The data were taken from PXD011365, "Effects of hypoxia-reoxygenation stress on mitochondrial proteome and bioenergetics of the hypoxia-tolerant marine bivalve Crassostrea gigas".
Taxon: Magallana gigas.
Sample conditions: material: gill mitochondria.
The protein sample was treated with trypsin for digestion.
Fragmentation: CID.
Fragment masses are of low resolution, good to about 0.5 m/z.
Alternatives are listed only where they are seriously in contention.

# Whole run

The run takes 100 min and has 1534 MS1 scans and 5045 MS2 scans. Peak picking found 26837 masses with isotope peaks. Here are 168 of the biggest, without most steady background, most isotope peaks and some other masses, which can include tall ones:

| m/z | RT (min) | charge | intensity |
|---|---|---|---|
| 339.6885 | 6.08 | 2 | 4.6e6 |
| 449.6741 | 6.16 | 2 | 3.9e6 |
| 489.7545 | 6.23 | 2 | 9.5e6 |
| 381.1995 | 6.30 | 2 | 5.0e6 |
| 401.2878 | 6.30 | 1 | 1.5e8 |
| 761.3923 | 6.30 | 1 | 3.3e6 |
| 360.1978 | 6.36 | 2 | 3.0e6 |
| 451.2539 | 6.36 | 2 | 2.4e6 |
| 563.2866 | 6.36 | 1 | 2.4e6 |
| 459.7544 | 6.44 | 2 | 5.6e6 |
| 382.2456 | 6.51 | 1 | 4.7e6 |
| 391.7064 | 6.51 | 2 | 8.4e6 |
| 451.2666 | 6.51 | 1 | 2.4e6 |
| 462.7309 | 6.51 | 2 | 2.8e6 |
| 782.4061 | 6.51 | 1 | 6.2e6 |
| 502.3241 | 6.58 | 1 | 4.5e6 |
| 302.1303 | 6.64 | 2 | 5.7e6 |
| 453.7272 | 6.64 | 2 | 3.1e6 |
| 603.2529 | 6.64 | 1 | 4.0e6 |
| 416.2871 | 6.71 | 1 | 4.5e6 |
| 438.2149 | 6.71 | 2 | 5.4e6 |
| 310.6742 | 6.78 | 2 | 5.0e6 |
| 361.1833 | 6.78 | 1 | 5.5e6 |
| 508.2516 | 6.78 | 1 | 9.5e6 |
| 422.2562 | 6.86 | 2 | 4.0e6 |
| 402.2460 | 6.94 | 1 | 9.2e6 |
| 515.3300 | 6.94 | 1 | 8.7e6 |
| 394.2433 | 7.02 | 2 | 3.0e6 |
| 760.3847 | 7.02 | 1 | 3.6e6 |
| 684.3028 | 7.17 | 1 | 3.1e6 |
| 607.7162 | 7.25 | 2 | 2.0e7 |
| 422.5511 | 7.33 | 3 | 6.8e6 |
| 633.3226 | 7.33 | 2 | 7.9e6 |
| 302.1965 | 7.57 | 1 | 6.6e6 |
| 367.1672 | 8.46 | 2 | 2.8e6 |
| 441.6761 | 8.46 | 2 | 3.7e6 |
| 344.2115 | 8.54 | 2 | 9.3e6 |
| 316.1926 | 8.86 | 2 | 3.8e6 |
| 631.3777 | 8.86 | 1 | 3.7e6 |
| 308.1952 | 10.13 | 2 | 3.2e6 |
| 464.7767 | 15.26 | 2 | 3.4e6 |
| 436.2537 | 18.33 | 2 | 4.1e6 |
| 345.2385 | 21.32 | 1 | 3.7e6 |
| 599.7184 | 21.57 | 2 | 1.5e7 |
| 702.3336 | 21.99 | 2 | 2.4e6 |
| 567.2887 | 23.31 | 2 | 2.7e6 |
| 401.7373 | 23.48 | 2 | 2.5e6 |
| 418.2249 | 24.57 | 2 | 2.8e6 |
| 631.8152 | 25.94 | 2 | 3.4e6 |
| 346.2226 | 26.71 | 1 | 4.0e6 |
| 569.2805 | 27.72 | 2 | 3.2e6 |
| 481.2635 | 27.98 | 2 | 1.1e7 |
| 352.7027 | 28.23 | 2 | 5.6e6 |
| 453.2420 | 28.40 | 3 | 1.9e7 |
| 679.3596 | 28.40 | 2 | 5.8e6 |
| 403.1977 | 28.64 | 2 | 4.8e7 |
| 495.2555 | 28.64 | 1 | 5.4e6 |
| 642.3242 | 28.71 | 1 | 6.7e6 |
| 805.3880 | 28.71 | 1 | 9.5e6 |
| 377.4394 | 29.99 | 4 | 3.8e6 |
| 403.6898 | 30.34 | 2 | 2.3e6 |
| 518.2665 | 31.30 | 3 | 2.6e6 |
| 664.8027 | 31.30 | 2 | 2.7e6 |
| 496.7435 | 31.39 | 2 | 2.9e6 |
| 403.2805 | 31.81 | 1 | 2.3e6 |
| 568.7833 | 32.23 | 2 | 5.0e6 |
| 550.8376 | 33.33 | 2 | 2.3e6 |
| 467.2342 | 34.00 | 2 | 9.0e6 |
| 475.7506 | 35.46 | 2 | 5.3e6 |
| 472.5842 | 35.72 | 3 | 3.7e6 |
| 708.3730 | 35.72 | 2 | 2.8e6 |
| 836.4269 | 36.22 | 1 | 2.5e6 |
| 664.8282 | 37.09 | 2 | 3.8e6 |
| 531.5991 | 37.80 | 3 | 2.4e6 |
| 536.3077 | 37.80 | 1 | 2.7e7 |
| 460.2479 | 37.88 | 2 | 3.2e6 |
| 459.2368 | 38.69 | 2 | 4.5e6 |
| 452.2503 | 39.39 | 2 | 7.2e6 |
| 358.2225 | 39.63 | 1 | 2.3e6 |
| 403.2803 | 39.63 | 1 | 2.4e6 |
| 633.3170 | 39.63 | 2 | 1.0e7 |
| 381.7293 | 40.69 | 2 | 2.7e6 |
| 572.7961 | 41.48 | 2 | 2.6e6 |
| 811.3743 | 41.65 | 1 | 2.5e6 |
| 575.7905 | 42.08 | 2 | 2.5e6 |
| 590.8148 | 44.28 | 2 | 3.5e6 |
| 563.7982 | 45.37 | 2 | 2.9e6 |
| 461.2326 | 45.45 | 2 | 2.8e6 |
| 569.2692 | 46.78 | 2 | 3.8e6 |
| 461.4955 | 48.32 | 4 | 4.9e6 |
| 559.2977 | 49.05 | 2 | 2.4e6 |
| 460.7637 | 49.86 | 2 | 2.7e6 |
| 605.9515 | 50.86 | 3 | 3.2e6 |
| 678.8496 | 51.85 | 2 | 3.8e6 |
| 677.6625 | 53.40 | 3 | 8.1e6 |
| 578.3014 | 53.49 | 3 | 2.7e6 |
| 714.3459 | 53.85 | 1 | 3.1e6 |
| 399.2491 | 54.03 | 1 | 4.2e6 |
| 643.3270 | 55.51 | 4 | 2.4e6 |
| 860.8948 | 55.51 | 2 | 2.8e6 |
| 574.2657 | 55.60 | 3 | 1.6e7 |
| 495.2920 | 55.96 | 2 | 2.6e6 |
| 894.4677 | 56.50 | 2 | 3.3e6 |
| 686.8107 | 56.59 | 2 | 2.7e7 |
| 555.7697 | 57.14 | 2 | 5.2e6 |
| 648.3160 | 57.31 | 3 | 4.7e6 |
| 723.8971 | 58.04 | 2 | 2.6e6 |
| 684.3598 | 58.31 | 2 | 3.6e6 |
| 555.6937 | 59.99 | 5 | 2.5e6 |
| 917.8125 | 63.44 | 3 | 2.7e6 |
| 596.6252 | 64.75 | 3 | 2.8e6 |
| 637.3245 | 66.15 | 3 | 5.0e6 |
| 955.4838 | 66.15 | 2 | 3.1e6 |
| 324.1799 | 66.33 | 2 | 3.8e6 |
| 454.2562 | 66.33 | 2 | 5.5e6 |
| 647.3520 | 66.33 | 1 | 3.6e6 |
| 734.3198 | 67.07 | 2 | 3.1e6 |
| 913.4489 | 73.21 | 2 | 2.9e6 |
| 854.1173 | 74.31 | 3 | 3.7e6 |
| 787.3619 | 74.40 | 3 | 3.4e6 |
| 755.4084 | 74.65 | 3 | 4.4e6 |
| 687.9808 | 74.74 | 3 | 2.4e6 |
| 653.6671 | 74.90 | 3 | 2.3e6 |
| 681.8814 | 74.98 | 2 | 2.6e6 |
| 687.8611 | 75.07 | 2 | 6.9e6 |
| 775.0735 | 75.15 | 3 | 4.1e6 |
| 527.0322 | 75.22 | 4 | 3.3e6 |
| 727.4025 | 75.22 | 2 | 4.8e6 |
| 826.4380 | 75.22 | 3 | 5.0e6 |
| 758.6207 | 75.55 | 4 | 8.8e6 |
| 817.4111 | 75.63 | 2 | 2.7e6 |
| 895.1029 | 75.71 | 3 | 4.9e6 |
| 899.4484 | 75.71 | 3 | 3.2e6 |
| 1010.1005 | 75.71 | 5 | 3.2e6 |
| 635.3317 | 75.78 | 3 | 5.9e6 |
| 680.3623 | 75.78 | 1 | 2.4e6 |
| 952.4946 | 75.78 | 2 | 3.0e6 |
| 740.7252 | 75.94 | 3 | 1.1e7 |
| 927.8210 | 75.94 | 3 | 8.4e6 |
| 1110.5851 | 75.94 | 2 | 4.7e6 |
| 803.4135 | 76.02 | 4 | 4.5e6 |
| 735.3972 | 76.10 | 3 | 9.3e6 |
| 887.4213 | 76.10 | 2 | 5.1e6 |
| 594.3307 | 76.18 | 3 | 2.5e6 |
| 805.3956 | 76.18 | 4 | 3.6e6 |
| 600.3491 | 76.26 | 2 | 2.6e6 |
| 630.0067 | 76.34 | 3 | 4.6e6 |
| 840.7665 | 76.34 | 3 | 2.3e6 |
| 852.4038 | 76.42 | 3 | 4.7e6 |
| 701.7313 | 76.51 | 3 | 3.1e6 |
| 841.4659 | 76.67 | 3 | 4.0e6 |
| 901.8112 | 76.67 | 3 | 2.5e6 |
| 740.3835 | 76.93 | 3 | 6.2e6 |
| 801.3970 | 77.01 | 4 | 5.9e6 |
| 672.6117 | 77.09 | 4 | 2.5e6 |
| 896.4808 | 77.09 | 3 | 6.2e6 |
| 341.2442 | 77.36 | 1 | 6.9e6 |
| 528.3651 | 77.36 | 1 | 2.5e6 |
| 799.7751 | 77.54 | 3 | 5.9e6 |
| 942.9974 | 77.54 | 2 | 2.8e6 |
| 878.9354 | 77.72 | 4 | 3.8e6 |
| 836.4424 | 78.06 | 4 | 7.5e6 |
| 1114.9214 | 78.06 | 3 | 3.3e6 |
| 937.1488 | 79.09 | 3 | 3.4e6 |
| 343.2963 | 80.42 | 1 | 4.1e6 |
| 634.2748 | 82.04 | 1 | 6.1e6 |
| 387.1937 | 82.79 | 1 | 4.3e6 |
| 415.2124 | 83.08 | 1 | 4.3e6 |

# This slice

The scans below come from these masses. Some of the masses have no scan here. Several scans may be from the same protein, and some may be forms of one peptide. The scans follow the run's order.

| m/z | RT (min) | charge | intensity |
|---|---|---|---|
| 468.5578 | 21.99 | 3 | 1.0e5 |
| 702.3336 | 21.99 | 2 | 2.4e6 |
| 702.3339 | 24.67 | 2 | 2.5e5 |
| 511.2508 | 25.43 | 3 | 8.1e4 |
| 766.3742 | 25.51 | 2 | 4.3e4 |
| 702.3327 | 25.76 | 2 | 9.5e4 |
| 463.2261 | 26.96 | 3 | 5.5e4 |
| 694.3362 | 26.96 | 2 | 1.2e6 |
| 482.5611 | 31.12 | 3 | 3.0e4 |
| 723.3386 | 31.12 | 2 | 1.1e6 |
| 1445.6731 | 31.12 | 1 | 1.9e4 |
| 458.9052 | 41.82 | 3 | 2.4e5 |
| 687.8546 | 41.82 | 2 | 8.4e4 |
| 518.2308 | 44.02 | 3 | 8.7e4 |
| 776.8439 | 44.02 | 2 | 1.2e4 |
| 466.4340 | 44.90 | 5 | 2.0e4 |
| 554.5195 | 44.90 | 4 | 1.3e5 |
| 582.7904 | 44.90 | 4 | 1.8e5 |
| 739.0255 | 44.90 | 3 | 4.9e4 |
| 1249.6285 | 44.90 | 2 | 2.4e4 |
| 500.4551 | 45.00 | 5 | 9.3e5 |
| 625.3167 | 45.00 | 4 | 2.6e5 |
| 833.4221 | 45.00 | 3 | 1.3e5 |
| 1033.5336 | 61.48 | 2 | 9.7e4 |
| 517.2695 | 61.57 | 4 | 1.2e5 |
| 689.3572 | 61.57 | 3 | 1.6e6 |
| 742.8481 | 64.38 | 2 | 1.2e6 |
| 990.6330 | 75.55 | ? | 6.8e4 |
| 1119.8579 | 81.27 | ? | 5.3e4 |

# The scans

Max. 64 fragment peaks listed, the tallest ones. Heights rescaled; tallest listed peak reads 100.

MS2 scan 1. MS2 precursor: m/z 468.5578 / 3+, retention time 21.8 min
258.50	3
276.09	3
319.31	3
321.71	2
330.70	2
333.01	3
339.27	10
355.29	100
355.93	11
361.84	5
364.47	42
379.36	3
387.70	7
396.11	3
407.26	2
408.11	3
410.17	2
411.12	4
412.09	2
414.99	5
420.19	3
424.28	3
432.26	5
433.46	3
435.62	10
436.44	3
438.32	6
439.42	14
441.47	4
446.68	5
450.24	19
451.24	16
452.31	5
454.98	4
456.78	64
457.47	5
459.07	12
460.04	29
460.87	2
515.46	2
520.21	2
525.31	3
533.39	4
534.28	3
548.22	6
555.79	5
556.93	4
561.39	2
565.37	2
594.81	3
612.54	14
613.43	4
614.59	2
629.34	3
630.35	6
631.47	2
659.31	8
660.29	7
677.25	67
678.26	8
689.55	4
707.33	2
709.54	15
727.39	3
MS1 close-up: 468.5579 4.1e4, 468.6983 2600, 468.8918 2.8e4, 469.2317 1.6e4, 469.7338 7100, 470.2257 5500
Ions assigned: {"y4+": 432.26, "y5+": 533.39, "y6+": 630.35, "y7+": 727.39, "y7++": 364.47, "b2+": 276.09, "b5+": 548.22, "b6+": 677.25, "b6++": 339.27, "y7-H2O++": 355.29, "y6+ isotope": 631.47, "b6+ isotope": 678.26}
Best hit: M[+15.9949]QGTNEPPTISGR
Conf.: 0.99
Other possibilities: none close
From: Uncharacterized protein (A0A8W8HLD2, Magallana gigas)

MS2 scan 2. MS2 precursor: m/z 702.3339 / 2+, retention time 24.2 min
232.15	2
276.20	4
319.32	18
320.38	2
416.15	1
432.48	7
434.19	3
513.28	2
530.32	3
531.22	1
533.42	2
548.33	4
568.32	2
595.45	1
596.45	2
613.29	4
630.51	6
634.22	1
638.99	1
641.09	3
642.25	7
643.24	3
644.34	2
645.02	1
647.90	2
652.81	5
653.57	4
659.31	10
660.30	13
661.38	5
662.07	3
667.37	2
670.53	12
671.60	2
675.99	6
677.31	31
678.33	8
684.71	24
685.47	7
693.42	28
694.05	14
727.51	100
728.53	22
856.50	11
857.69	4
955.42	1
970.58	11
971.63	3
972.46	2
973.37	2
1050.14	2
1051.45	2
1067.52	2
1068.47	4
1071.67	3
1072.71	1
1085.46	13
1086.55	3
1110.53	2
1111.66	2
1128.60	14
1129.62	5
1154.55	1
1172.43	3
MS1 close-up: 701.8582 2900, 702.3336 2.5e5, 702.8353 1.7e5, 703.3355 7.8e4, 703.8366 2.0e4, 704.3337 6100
The same neutral mass as scan 1, in a different charge state, but 2 min later. The peaks in common include scan 1's b2+, b5+, b6+, y4+, y5+, y6+ and y7+.
Ions assigned: {"y2+": 232.15, "y3+": 319.32, "y4+": 432.48, "y5+": 533.42, "y6+": 630.51, "y7+": 727.51, "y8+": 856.50, "y9+": 970.58, "y10+": 1071.67, "y11+": 1128.60, "b2+": 276.20, "b4+": 434.19, "b5+": 548.33, "b6+": 677.31, "b9+": 972.46, "b10+": 1085.46, "y11-NH3+": 1111.66, "b5-H2O+": 530.32, "b6-H2O+": 659.31, "b6-NH3+": 660.30, "b10-H2O+": 1067.52, "b10-NH3+": 1068.47, "precursor-H2O++": 693.42, "b6-NH3+ isotope": 661.38, "b6+ isotope": 678.33, "y7+ isotope": 728.53, "y8+ isotope": 857.69, "y9+ isotope": 971.63, "y10+ isotope": 1072.71, "b10+ isotope": 1086.55, "y11+ isotope": 1129.62}
Best hit: M[+15.9949]QGTNEPPTISGR
Conf.: 0.99
Other possibilities: none close
From: Uncharacterized protein (A0A8W8HLD2, Magallana gigas)

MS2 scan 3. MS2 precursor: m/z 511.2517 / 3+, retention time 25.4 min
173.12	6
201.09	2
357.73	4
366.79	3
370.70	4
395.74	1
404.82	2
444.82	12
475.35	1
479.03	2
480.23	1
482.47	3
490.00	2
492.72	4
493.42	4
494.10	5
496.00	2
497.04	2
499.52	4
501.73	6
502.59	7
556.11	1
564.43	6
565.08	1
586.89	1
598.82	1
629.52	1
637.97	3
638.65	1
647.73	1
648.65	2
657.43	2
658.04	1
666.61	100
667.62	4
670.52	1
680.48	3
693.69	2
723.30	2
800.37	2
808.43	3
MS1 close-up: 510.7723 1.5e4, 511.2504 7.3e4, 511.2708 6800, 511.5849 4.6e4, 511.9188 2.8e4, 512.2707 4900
Ions assigned: {"y6++": 366.79, "y9++": 564.43, "y10++": 637.97, "y11++": 666.61, "y11+++": 444.82, "a2+": 173.12}
Best hit: SLGFHEEEKDNVK
Conf.: 0.99
Other possibilities: none close
From: Cytochrome c oxidase assembly protein COX19 (A0A8W8LHS5, Magallana gigas)

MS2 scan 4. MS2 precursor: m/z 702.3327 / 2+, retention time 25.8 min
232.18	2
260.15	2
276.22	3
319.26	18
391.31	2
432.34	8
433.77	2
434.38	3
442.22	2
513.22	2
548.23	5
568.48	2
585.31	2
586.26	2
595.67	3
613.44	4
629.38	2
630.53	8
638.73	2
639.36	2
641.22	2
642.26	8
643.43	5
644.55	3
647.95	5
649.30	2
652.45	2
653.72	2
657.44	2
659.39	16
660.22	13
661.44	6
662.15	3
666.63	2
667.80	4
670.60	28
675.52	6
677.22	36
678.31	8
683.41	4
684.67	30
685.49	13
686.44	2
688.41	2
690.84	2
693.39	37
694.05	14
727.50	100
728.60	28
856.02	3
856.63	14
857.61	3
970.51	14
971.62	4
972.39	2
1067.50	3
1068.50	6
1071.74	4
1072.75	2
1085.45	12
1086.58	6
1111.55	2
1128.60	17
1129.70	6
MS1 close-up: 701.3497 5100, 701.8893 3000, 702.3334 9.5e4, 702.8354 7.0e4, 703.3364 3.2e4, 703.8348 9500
Same neutral mass as scan 1, in a different charge state, but 4 min later. Shared peaks include that scan's b2+, b5+, b6+, y4+, y6+ and y7+.
Ions assigned: {"y2+": 232.18, "y3+": 319.26, "y4+": 432.34, "y6+": 630.53, "y7+": 727.50, "y8+": 856.63, "y9+": 970.51, "y10+": 1071.74, "y11+": 1128.60, "b2+": 276.22, "b4+": 434.38, "b5+": 548.23, "b6+": 677.22, "b10+": 1085.45, "y6-NH3+": 613.44, "b6-H2O+": 659.39, "b10-H2O+": 1067.50, "b10-NH3+": 1068.50, "a6+": 649.30, "precursor-H2O++": 693.39, "b6+ isotope": 678.31, "y7+ isotope": 728.60, "y8+ isotope": 857.61, "y9+ isotope": 971.62, "y10+ isotope": 1072.75, "b10+ isotope": 1086.58, "y11+ isotope": 1129.70}
Best hit: M[+15.9949]QGTNEPPTISGR
Conf.: 0.99
Other possibilities: none close
From: Uncharacterized protein (A0A8W8HLD2, Magallana gigas)

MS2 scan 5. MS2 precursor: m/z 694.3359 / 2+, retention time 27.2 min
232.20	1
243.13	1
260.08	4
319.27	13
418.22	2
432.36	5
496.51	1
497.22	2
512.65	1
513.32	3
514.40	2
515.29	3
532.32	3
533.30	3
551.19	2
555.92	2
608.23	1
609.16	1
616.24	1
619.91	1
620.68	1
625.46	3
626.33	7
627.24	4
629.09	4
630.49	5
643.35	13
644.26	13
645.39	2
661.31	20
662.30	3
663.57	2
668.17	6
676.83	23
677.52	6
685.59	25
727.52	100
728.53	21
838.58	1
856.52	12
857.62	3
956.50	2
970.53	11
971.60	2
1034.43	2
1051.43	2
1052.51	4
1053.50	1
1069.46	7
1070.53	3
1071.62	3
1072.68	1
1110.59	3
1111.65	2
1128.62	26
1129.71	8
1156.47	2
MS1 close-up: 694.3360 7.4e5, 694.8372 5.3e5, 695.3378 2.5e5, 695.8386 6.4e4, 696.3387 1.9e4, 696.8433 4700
Compared with scan 4, this peptide measures about 15.99 Da lighter. Shared peaks include scan 4's y3+, y4+, y6+, y7+, y8+, y9+, y10+ and y11+. Moved by the same mass: that scan's b2+ to 260.08, b4+ to 418.22, b5+ to 532.32, b6+ to 661.31, b10+ to 1069.46.
Ions assigned: {"y3+": 319.27, "y4+": 432.36, "y6+": 630.49, "y7+": 727.52, "y8+": 856.52, "y9+": 970.53, "y10+": 1071.62, "y11+": 1128.62, "y12++": 629.09, "b2+": 260.08, "b4+": 418.22, "b5+": 532.32, "b6+": 661.31, "b9+": 956.50, "b10+": 1069.46, "y11-H2O+": 1110.59, "b2-NH3+": 243.13, "b5-NH3+": 515.29, "b6-H2O+": 643.35, "b6-NH3+": 644.26, "b10-NH3+": 1052.51, "precursor-H2O++": 685.59, "b6-NH3+ isotope": 645.39, "b6+ isotope": 662.30, "y7+ isotope": 728.53, "y8+ isotope": 857.62, "y9+ isotope": 971.60, "b10+ isotope": 1070.53, "y10+ isotope": 1072.68, "y11+ isotope": 1129.71}
Best hit: MQGTNEPPTISGR
Conf.: 0.99
Other possibilities: none close
From: Uncharacterized protein (A0A8W8HLD2, Magallana gigas)

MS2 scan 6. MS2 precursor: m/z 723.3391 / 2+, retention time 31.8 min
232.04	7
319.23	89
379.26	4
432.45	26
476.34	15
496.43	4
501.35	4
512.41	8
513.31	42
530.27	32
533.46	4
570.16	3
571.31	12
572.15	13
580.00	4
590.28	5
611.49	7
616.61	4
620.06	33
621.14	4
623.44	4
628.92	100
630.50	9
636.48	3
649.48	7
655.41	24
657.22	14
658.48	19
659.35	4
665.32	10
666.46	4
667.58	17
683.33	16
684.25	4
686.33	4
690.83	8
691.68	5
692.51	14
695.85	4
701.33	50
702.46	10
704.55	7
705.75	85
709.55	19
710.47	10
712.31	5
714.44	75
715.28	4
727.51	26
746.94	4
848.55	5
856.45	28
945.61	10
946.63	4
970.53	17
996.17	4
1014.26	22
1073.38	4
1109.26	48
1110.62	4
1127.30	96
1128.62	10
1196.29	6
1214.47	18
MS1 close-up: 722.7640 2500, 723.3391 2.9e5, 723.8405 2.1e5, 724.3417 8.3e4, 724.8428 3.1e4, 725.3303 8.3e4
Relative to scan 2, this peptide measures about 42.01 Da heavier. Shared peaks include that scan's y3+, y4+, y5+, y6+, y7+, y8+, y9+ and y11+. Moved by the same mass: scan 2's b4+ to 476.34, b5+ to 590.28, b9+ to 1014.26, b10+ to 1127.30.
Ions assigned: {"y2+": 232.04, "y3+": 319.23, "y4+": 432.45, "y5+": 533.46, "y6+": 630.50, "y7+": 727.51, "y8+": 856.45, "y9+": 970.53, "y11+": 1128.62, "y12++": 628.92, "b4+": 476.34, "b5+": 590.28, "b9+": 1014.26, "b10+": 1127.30, "b11+": 1214.47, "y7-H2O+": 709.55, "y12-H2O++": 620.06, "b5-H2O+": 572.15, "b6-H2O+": 701.33, "precursor-H2O++": 714.44, "b6-H2O+ isotope": 702.46, "y7-H2O+ isotope": 710.47}
Best hit: [+42.0106]-M[+15.9949]QGTNEPPTISGR
Conf.: 0.99
Other possibilities: none close
From: Uncharacterized protein (A0A8W8HLD2, Magallana gigas)

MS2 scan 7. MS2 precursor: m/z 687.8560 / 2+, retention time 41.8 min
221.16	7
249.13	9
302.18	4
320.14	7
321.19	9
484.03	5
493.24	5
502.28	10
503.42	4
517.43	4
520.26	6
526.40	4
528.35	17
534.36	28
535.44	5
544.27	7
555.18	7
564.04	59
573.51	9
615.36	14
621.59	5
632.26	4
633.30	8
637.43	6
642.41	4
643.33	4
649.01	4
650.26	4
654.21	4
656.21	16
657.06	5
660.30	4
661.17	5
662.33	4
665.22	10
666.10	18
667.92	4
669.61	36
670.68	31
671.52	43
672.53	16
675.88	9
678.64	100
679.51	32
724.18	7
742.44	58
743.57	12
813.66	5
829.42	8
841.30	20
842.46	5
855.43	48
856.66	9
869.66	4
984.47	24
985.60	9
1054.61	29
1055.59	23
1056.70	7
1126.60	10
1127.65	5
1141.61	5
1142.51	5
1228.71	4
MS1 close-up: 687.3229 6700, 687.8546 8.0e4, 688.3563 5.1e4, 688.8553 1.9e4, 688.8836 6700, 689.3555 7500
Ions assigned: {"y3+": 321.19, "y5+": 534.36, "y6+": 671.52, "y7+": 742.44, "y8+": 855.43, "y9+": 984.47, "y10+": 1055.59, "y11+": 1126.60, "y11++": 564.04, "y12++": 637.43, "b2+": 249.13, "b3+": 320.14, "b5+": 520.26, "b6+": 633.30, "b10+": 1054.61, "b11+": 1141.61, "b12+": 1228.71, "b3-H2O+": 302.18, "b5-H2O+": 502.28, "b6-H2O+": 615.36, "a2+": 221.16, "precursor-H2O++": 678.64, "b5-H2O+ isotope": 503.42, "y5+ isotope": 535.44, "y6+ isotope": 672.53, "y7+ isotope": 743.57, "y9+ isotope": 985.60, "y10+ isotope": 1056.70, "y11+ isotope": 1127.65, "b11+ isotope": 1142.51}
Best hit: TFAAEIAHNVSSK
Conf.: 0.99
Other possibilities: none close
From: Sacsin (CGI_10017292, K1Q227, Magallana gigas)

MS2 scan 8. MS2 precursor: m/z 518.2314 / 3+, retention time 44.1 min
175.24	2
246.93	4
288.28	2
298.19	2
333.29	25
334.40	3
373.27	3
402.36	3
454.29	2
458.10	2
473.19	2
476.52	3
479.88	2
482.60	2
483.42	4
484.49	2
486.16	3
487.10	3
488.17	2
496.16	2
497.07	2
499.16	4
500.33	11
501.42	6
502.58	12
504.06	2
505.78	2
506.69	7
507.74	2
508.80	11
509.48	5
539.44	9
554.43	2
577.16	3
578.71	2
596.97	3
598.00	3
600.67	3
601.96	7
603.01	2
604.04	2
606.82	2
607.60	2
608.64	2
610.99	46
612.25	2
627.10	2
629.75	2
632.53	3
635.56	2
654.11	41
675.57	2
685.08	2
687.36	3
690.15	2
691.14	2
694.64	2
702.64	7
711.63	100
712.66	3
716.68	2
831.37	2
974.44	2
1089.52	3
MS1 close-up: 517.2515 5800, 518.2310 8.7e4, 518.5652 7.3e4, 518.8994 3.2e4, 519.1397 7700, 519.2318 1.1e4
Ions assigned: {"y2+": 333.29, "y4+": 577.16, "y7++": 482.60, "y8++": 539.44, "y9++": 596.97, "y10++": 654.11, "y11++": 711.63, "b2+": 246.93, "b10++": 610.99, "y5-H2O+": 687.36}
Best hit: MDNDLMQKEDWK
Conf.: 0.99
Other possibilities: none close
From: Cytochrome c oxidase assembly protein COX19 (A0A8W8LHS5, Magallana gigas)

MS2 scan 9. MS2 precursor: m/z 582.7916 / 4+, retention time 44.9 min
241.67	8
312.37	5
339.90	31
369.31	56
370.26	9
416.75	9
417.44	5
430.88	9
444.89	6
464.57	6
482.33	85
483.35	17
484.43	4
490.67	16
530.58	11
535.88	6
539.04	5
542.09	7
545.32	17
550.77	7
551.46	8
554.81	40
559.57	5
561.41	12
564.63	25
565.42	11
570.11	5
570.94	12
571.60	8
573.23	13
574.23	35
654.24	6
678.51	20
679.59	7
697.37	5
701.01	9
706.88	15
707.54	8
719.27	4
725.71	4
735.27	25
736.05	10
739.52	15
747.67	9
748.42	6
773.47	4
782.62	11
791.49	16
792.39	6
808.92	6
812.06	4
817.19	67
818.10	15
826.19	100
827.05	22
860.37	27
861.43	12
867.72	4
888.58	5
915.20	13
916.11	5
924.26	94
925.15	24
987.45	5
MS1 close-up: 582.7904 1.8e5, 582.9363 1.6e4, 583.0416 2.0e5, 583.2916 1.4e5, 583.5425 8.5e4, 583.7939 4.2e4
Ions assigned: {"y2+": 312.37, "y3+": 369.31, "y4+": 482.33, "y4++": 241.67, "y6+": 678.51, "y6++": 339.90, "y13++": 735.27, "y13+++": 490.67, "y18+++": 706.88, "b6+": 697.37, "b7+": 860.37, "b7++": 430.88, "b12++": 701.01, "b13++": 782.62, "b14++": 826.19, "b16++": 924.26, "b16-H2O++": 915.20, "y3+ isotope": 370.26, "y4+ isotope": 483.35, "y6+ isotope": 679.59, "b7+ isotope": 861.43}
Best hit: LPGHEYYPGKEEYSPVIGHR
Conf.: 0.99
Other possibilities: none close
From: Cytochrome c oxidase subunit 4 (A0A8W8JWL7, Magallana gigas)

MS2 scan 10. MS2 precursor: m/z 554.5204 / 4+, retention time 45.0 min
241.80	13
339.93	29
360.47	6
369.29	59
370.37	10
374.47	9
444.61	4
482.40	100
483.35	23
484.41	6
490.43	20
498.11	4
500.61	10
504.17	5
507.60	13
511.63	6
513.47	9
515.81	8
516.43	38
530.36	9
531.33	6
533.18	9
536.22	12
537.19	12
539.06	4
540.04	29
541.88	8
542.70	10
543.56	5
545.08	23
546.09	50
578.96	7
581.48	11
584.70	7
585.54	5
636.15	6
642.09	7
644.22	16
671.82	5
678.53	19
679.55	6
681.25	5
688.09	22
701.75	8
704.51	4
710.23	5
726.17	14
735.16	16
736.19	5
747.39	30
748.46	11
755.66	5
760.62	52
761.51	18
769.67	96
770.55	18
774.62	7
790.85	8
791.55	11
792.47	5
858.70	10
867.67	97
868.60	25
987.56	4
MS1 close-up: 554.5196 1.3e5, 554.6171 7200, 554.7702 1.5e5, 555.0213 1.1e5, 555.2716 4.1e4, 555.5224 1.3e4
Against scan 9, the neutral mass is about 113.08 Da lighter. The two peak together, so the shorter may have broken off the longer in the ion source. Recurring here: that scan's y3+, y4+, y4++, y6+, y6++ and y13++. Moved by the same mass, divided by the ion's charge: that scan's b7+ to 747.39 (b6+ here), b7++ to 374.47 (b6++ here), b14++ to 769.67 (b13++ here), b16++ to 867.67 (b15++ here).
Ions assigned: {"y3+": 369.29, "y4+": 482.40, "y4++": 241.80, "y5+": 581.48, "y6+": 678.53, "y6++": 339.93, "y13++": 735.16, "y17+++": 688.09, "b6+": 747.39, "b6++": 374.47, "b13++": 769.67, "b13+++": 513.47, "b15++": 867.67, "b13-H2O++": 760.62, "b15-H2O++": 858.70, "b12++ or y13-H2O++": 726.17, "y3+ isotope": 370.37, "y4+ isotope": 483.35, "y6+ isotope": 679.55, "b6+ isotope": 748.46}
Best hit: PGHEYYPGKEEYSPVIGHR
Conf.: 0.99
Other possibilities: none close
From: Cytochrome c oxidase subunit 4 (A0A8W8JWL7, Magallana gigas)

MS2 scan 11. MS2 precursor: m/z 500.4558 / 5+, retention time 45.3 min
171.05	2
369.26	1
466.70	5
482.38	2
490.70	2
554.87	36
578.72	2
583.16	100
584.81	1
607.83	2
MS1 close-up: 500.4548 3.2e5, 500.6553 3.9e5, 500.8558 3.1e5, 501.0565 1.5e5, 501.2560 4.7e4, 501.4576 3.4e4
Against scan 10, the neutral mass is about 283.19 Da heavier. Shared peaks include scan 10's y3+ and y4+. Shifted by that mass, divided by the ion's charge: scan 10's b13+++ to 607.83 (b16+++ here).
Ions assigned: {"y3+": 369.26, "y4+": 482.38, "b16+++": 607.83}
Best hit: AVLPGHEYYPGKEEYSPVIGHR
Conf.: 0.90
Other possibilities: none close
From: Cytochrome c oxidase subunit 4 (A0A8W8JWL7, Magallana gigas)

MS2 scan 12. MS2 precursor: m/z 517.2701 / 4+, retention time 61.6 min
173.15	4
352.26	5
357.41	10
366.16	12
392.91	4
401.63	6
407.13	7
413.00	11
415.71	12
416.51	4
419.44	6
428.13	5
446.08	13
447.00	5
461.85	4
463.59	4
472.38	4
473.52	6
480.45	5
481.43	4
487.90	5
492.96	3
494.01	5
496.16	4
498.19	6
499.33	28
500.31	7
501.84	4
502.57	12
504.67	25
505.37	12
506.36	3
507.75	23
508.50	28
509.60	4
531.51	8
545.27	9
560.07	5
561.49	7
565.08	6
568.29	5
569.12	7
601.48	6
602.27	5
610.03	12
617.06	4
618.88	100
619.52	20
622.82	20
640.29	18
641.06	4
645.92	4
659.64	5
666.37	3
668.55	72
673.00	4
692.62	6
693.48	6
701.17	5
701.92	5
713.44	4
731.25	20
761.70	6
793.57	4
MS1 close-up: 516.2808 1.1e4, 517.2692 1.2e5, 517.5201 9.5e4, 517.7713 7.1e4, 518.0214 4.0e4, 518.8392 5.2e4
Ions assigned: {"y10++": 618.88, "y10+++": 413.00, "y11++": 668.55, "y11+++": 446.08, "y15+++": 622.82, "b5+": 545.27, "b6+": 731.25, "b6++": 366.16, "y10-H2O++": 610.03, "a2+": 173.15}
Best hit: TVTNEWVDAQTEYLIKR
Conf.: 0.99
Other possibilities: none close
From: Cytochrome c oxidase subunit 4 (A0A8W8JWL7, Magallana gigas)

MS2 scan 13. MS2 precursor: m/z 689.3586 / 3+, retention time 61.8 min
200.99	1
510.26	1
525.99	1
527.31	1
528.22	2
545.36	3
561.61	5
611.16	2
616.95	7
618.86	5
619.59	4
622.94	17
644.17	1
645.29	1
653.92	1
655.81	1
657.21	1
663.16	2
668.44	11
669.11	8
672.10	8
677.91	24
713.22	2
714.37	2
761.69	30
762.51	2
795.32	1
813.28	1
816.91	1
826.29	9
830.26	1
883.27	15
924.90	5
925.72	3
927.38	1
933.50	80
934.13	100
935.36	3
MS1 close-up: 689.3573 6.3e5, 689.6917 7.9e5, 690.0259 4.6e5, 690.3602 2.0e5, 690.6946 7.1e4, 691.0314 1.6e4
Same neutral mass as scan 12, in a different charge state and at about the same time. The peaks in common include that scan's b5+, y10++, y11++ and y15+++.
Ions assigned: {"y9++": 561.61, "y10++": 618.86, "y11++": 668.44, "y12++": 761.69, "y14++": 883.27, "y15++": 933.50, "y15+++": 622.94, "b5+": 545.36, "b5-NH3+": 528.22, "b6-H2O+": 713.22, "y13++ or b14++": 826.29}
Best hit: TVTNEWVDAQTEYLIKR
Conf.: 0.99
Other possibilities: none close
From: Cytochrome c oxidase subunit 4 (A0A8W8JWL7, Magallana gigas)

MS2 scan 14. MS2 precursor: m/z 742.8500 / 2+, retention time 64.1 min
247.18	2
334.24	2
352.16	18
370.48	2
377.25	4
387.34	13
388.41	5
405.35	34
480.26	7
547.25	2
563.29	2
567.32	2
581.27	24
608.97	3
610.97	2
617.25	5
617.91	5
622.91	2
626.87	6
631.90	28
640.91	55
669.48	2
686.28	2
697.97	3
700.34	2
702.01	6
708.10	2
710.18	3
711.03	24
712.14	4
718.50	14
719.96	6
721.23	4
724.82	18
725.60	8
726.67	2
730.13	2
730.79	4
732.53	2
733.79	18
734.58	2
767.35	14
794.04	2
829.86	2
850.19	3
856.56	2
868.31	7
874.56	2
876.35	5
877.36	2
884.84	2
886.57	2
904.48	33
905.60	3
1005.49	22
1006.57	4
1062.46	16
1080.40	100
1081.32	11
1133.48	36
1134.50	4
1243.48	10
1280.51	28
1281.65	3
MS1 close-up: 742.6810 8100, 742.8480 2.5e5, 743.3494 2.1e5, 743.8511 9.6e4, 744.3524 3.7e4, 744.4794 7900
Ions assigned: none made
Best hit: no reliable match

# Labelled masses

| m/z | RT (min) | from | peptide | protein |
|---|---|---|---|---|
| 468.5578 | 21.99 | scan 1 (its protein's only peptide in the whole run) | M[+15.9949]QGTNEPPTISGR | Uncharacterized protein (A0A8W8HLD2) (rests on one peptide) |
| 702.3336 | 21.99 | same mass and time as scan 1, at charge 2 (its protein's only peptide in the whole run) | M[+15.9949]QGTNEPPTISGR | Uncharacterized protein (A0A8W8HLD2) (rests on one peptide) |
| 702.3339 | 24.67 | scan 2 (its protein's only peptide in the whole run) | M[+15.9949]QGTNEPPTISGR | Uncharacterized protein (A0A8W8HLD2) (rests on one peptide) |
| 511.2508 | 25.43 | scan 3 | SLGFHEEEKDNVK | Cytochrome c oxidase assembly protein COX19 (A0A8W8LHS5) |
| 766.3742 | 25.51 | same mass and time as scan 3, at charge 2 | SLGFHEEEKDNVK | Cytochrome c oxidase assembly protein COX19 (A0A8W8LHS5) |
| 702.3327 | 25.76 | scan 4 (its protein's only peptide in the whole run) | M[+15.9949]QGTNEPPTISGR | Uncharacterized protein (A0A8W8HLD2) (rests on one peptide) |
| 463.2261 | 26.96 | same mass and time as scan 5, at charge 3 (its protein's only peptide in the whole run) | MQGTNEPPTISGR | Uncharacterized protein (A0A8W8HLD2) (rests on one peptide) |
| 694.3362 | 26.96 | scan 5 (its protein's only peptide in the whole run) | MQGTNEPPTISGR | Uncharacterized protein (A0A8W8HLD2) (rests on one peptide) |
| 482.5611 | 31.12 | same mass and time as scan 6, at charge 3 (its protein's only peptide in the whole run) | [+42.0106]-M[+15.9949]QGTNEPPTISGR | Uncharacterized protein (A0A8W8HLD2) (rests on one peptide) |
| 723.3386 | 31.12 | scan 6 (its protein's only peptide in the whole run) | [+42.0106]-M[+15.9949]QGTNEPPTISGR | Uncharacterized protein (A0A8W8HLD2) (rests on one peptide) |
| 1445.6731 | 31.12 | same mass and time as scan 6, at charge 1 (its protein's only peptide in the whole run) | [+42.0106]-M[+15.9949]QGTNEPPTISGR | Uncharacterized protein (A0A8W8HLD2) (rests on one peptide) |
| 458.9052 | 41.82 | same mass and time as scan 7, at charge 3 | TFAAEIAHNVSSK | Sacsin (K1Q227) |
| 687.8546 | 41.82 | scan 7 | TFAAEIAHNVSSK | Sacsin (K1Q227) |
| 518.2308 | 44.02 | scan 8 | MDNDLMQKEDWK | Cytochrome c oxidase assembly protein COX19 (A0A8W8LHS5) |
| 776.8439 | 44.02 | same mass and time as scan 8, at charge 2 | MDNDLMQKEDWK | Cytochrome c oxidase assembly protein COX19 (A0A8W8LHS5) |
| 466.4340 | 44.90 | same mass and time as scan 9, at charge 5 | LPGHEYYPGKEEYSPVIGHR | Cytochrome c oxidase subunit 4 (A0A8W8JWL7) |
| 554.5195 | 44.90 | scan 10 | PGHEYYPGKEEYSPVIGHR | Cytochrome c oxidase subunit 4 (A0A8W8JWL7) |
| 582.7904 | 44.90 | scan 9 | LPGHEYYPGKEEYSPVIGHR | Cytochrome c oxidase subunit 4 (A0A8W8JWL7) |
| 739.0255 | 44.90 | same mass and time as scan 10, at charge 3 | PGHEYYPGKEEYSPVIGHR | Cytochrome c oxidase subunit 4 (A0A8W8JWL7) |
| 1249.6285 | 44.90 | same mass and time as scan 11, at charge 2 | AVLPGHEYYPGKEEYSPVIGHR | Cytochrome c oxidase subunit 4 (A0A8W8JWL7) |
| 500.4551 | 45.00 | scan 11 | AVLPGHEYYPGKEEYSPVIGHR | Cytochrome c oxidase subunit 4 (A0A8W8JWL7) |
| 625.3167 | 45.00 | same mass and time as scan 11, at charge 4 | AVLPGHEYYPGKEEYSPVIGHR | Cytochrome c oxidase subunit 4 (A0A8W8JWL7) |
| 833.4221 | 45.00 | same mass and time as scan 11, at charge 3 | AVLPGHEYYPGKEEYSPVIGHR | Cytochrome c oxidase subunit 4 (A0A8W8JWL7) |
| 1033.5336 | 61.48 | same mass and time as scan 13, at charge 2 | TVTNEWVDAQTEYLIKR | Cytochrome c oxidase subunit 4 (A0A8W8JWL7) |
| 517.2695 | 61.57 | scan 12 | TVTNEWVDAQTEYLIKR | Cytochrome c oxidase subunit 4 (A0A8W8JWL7) |
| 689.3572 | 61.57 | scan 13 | TVTNEWVDAQTEYLIKR | Cytochrome c oxidase subunit 4 (A0A8W8JWL7) |
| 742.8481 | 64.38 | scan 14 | unlabelled | - |
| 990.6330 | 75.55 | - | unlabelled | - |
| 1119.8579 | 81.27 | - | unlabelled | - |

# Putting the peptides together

- Scans 3 and 8: 2 peptides of Cytochrome c oxidase assembly protein COX19 (A0A8W8LHS5, Magallana gigas). These scans cover residues 59-83 of its 86 residues.
- Scans 9, 10, 11, 12 and 13: 4 peptides of Cytochrome c oxidase subunit 4 (A0A8W8JWL7, Magallana gigas). These scans cover residues 44-65 and 169-185 of its 227 residues.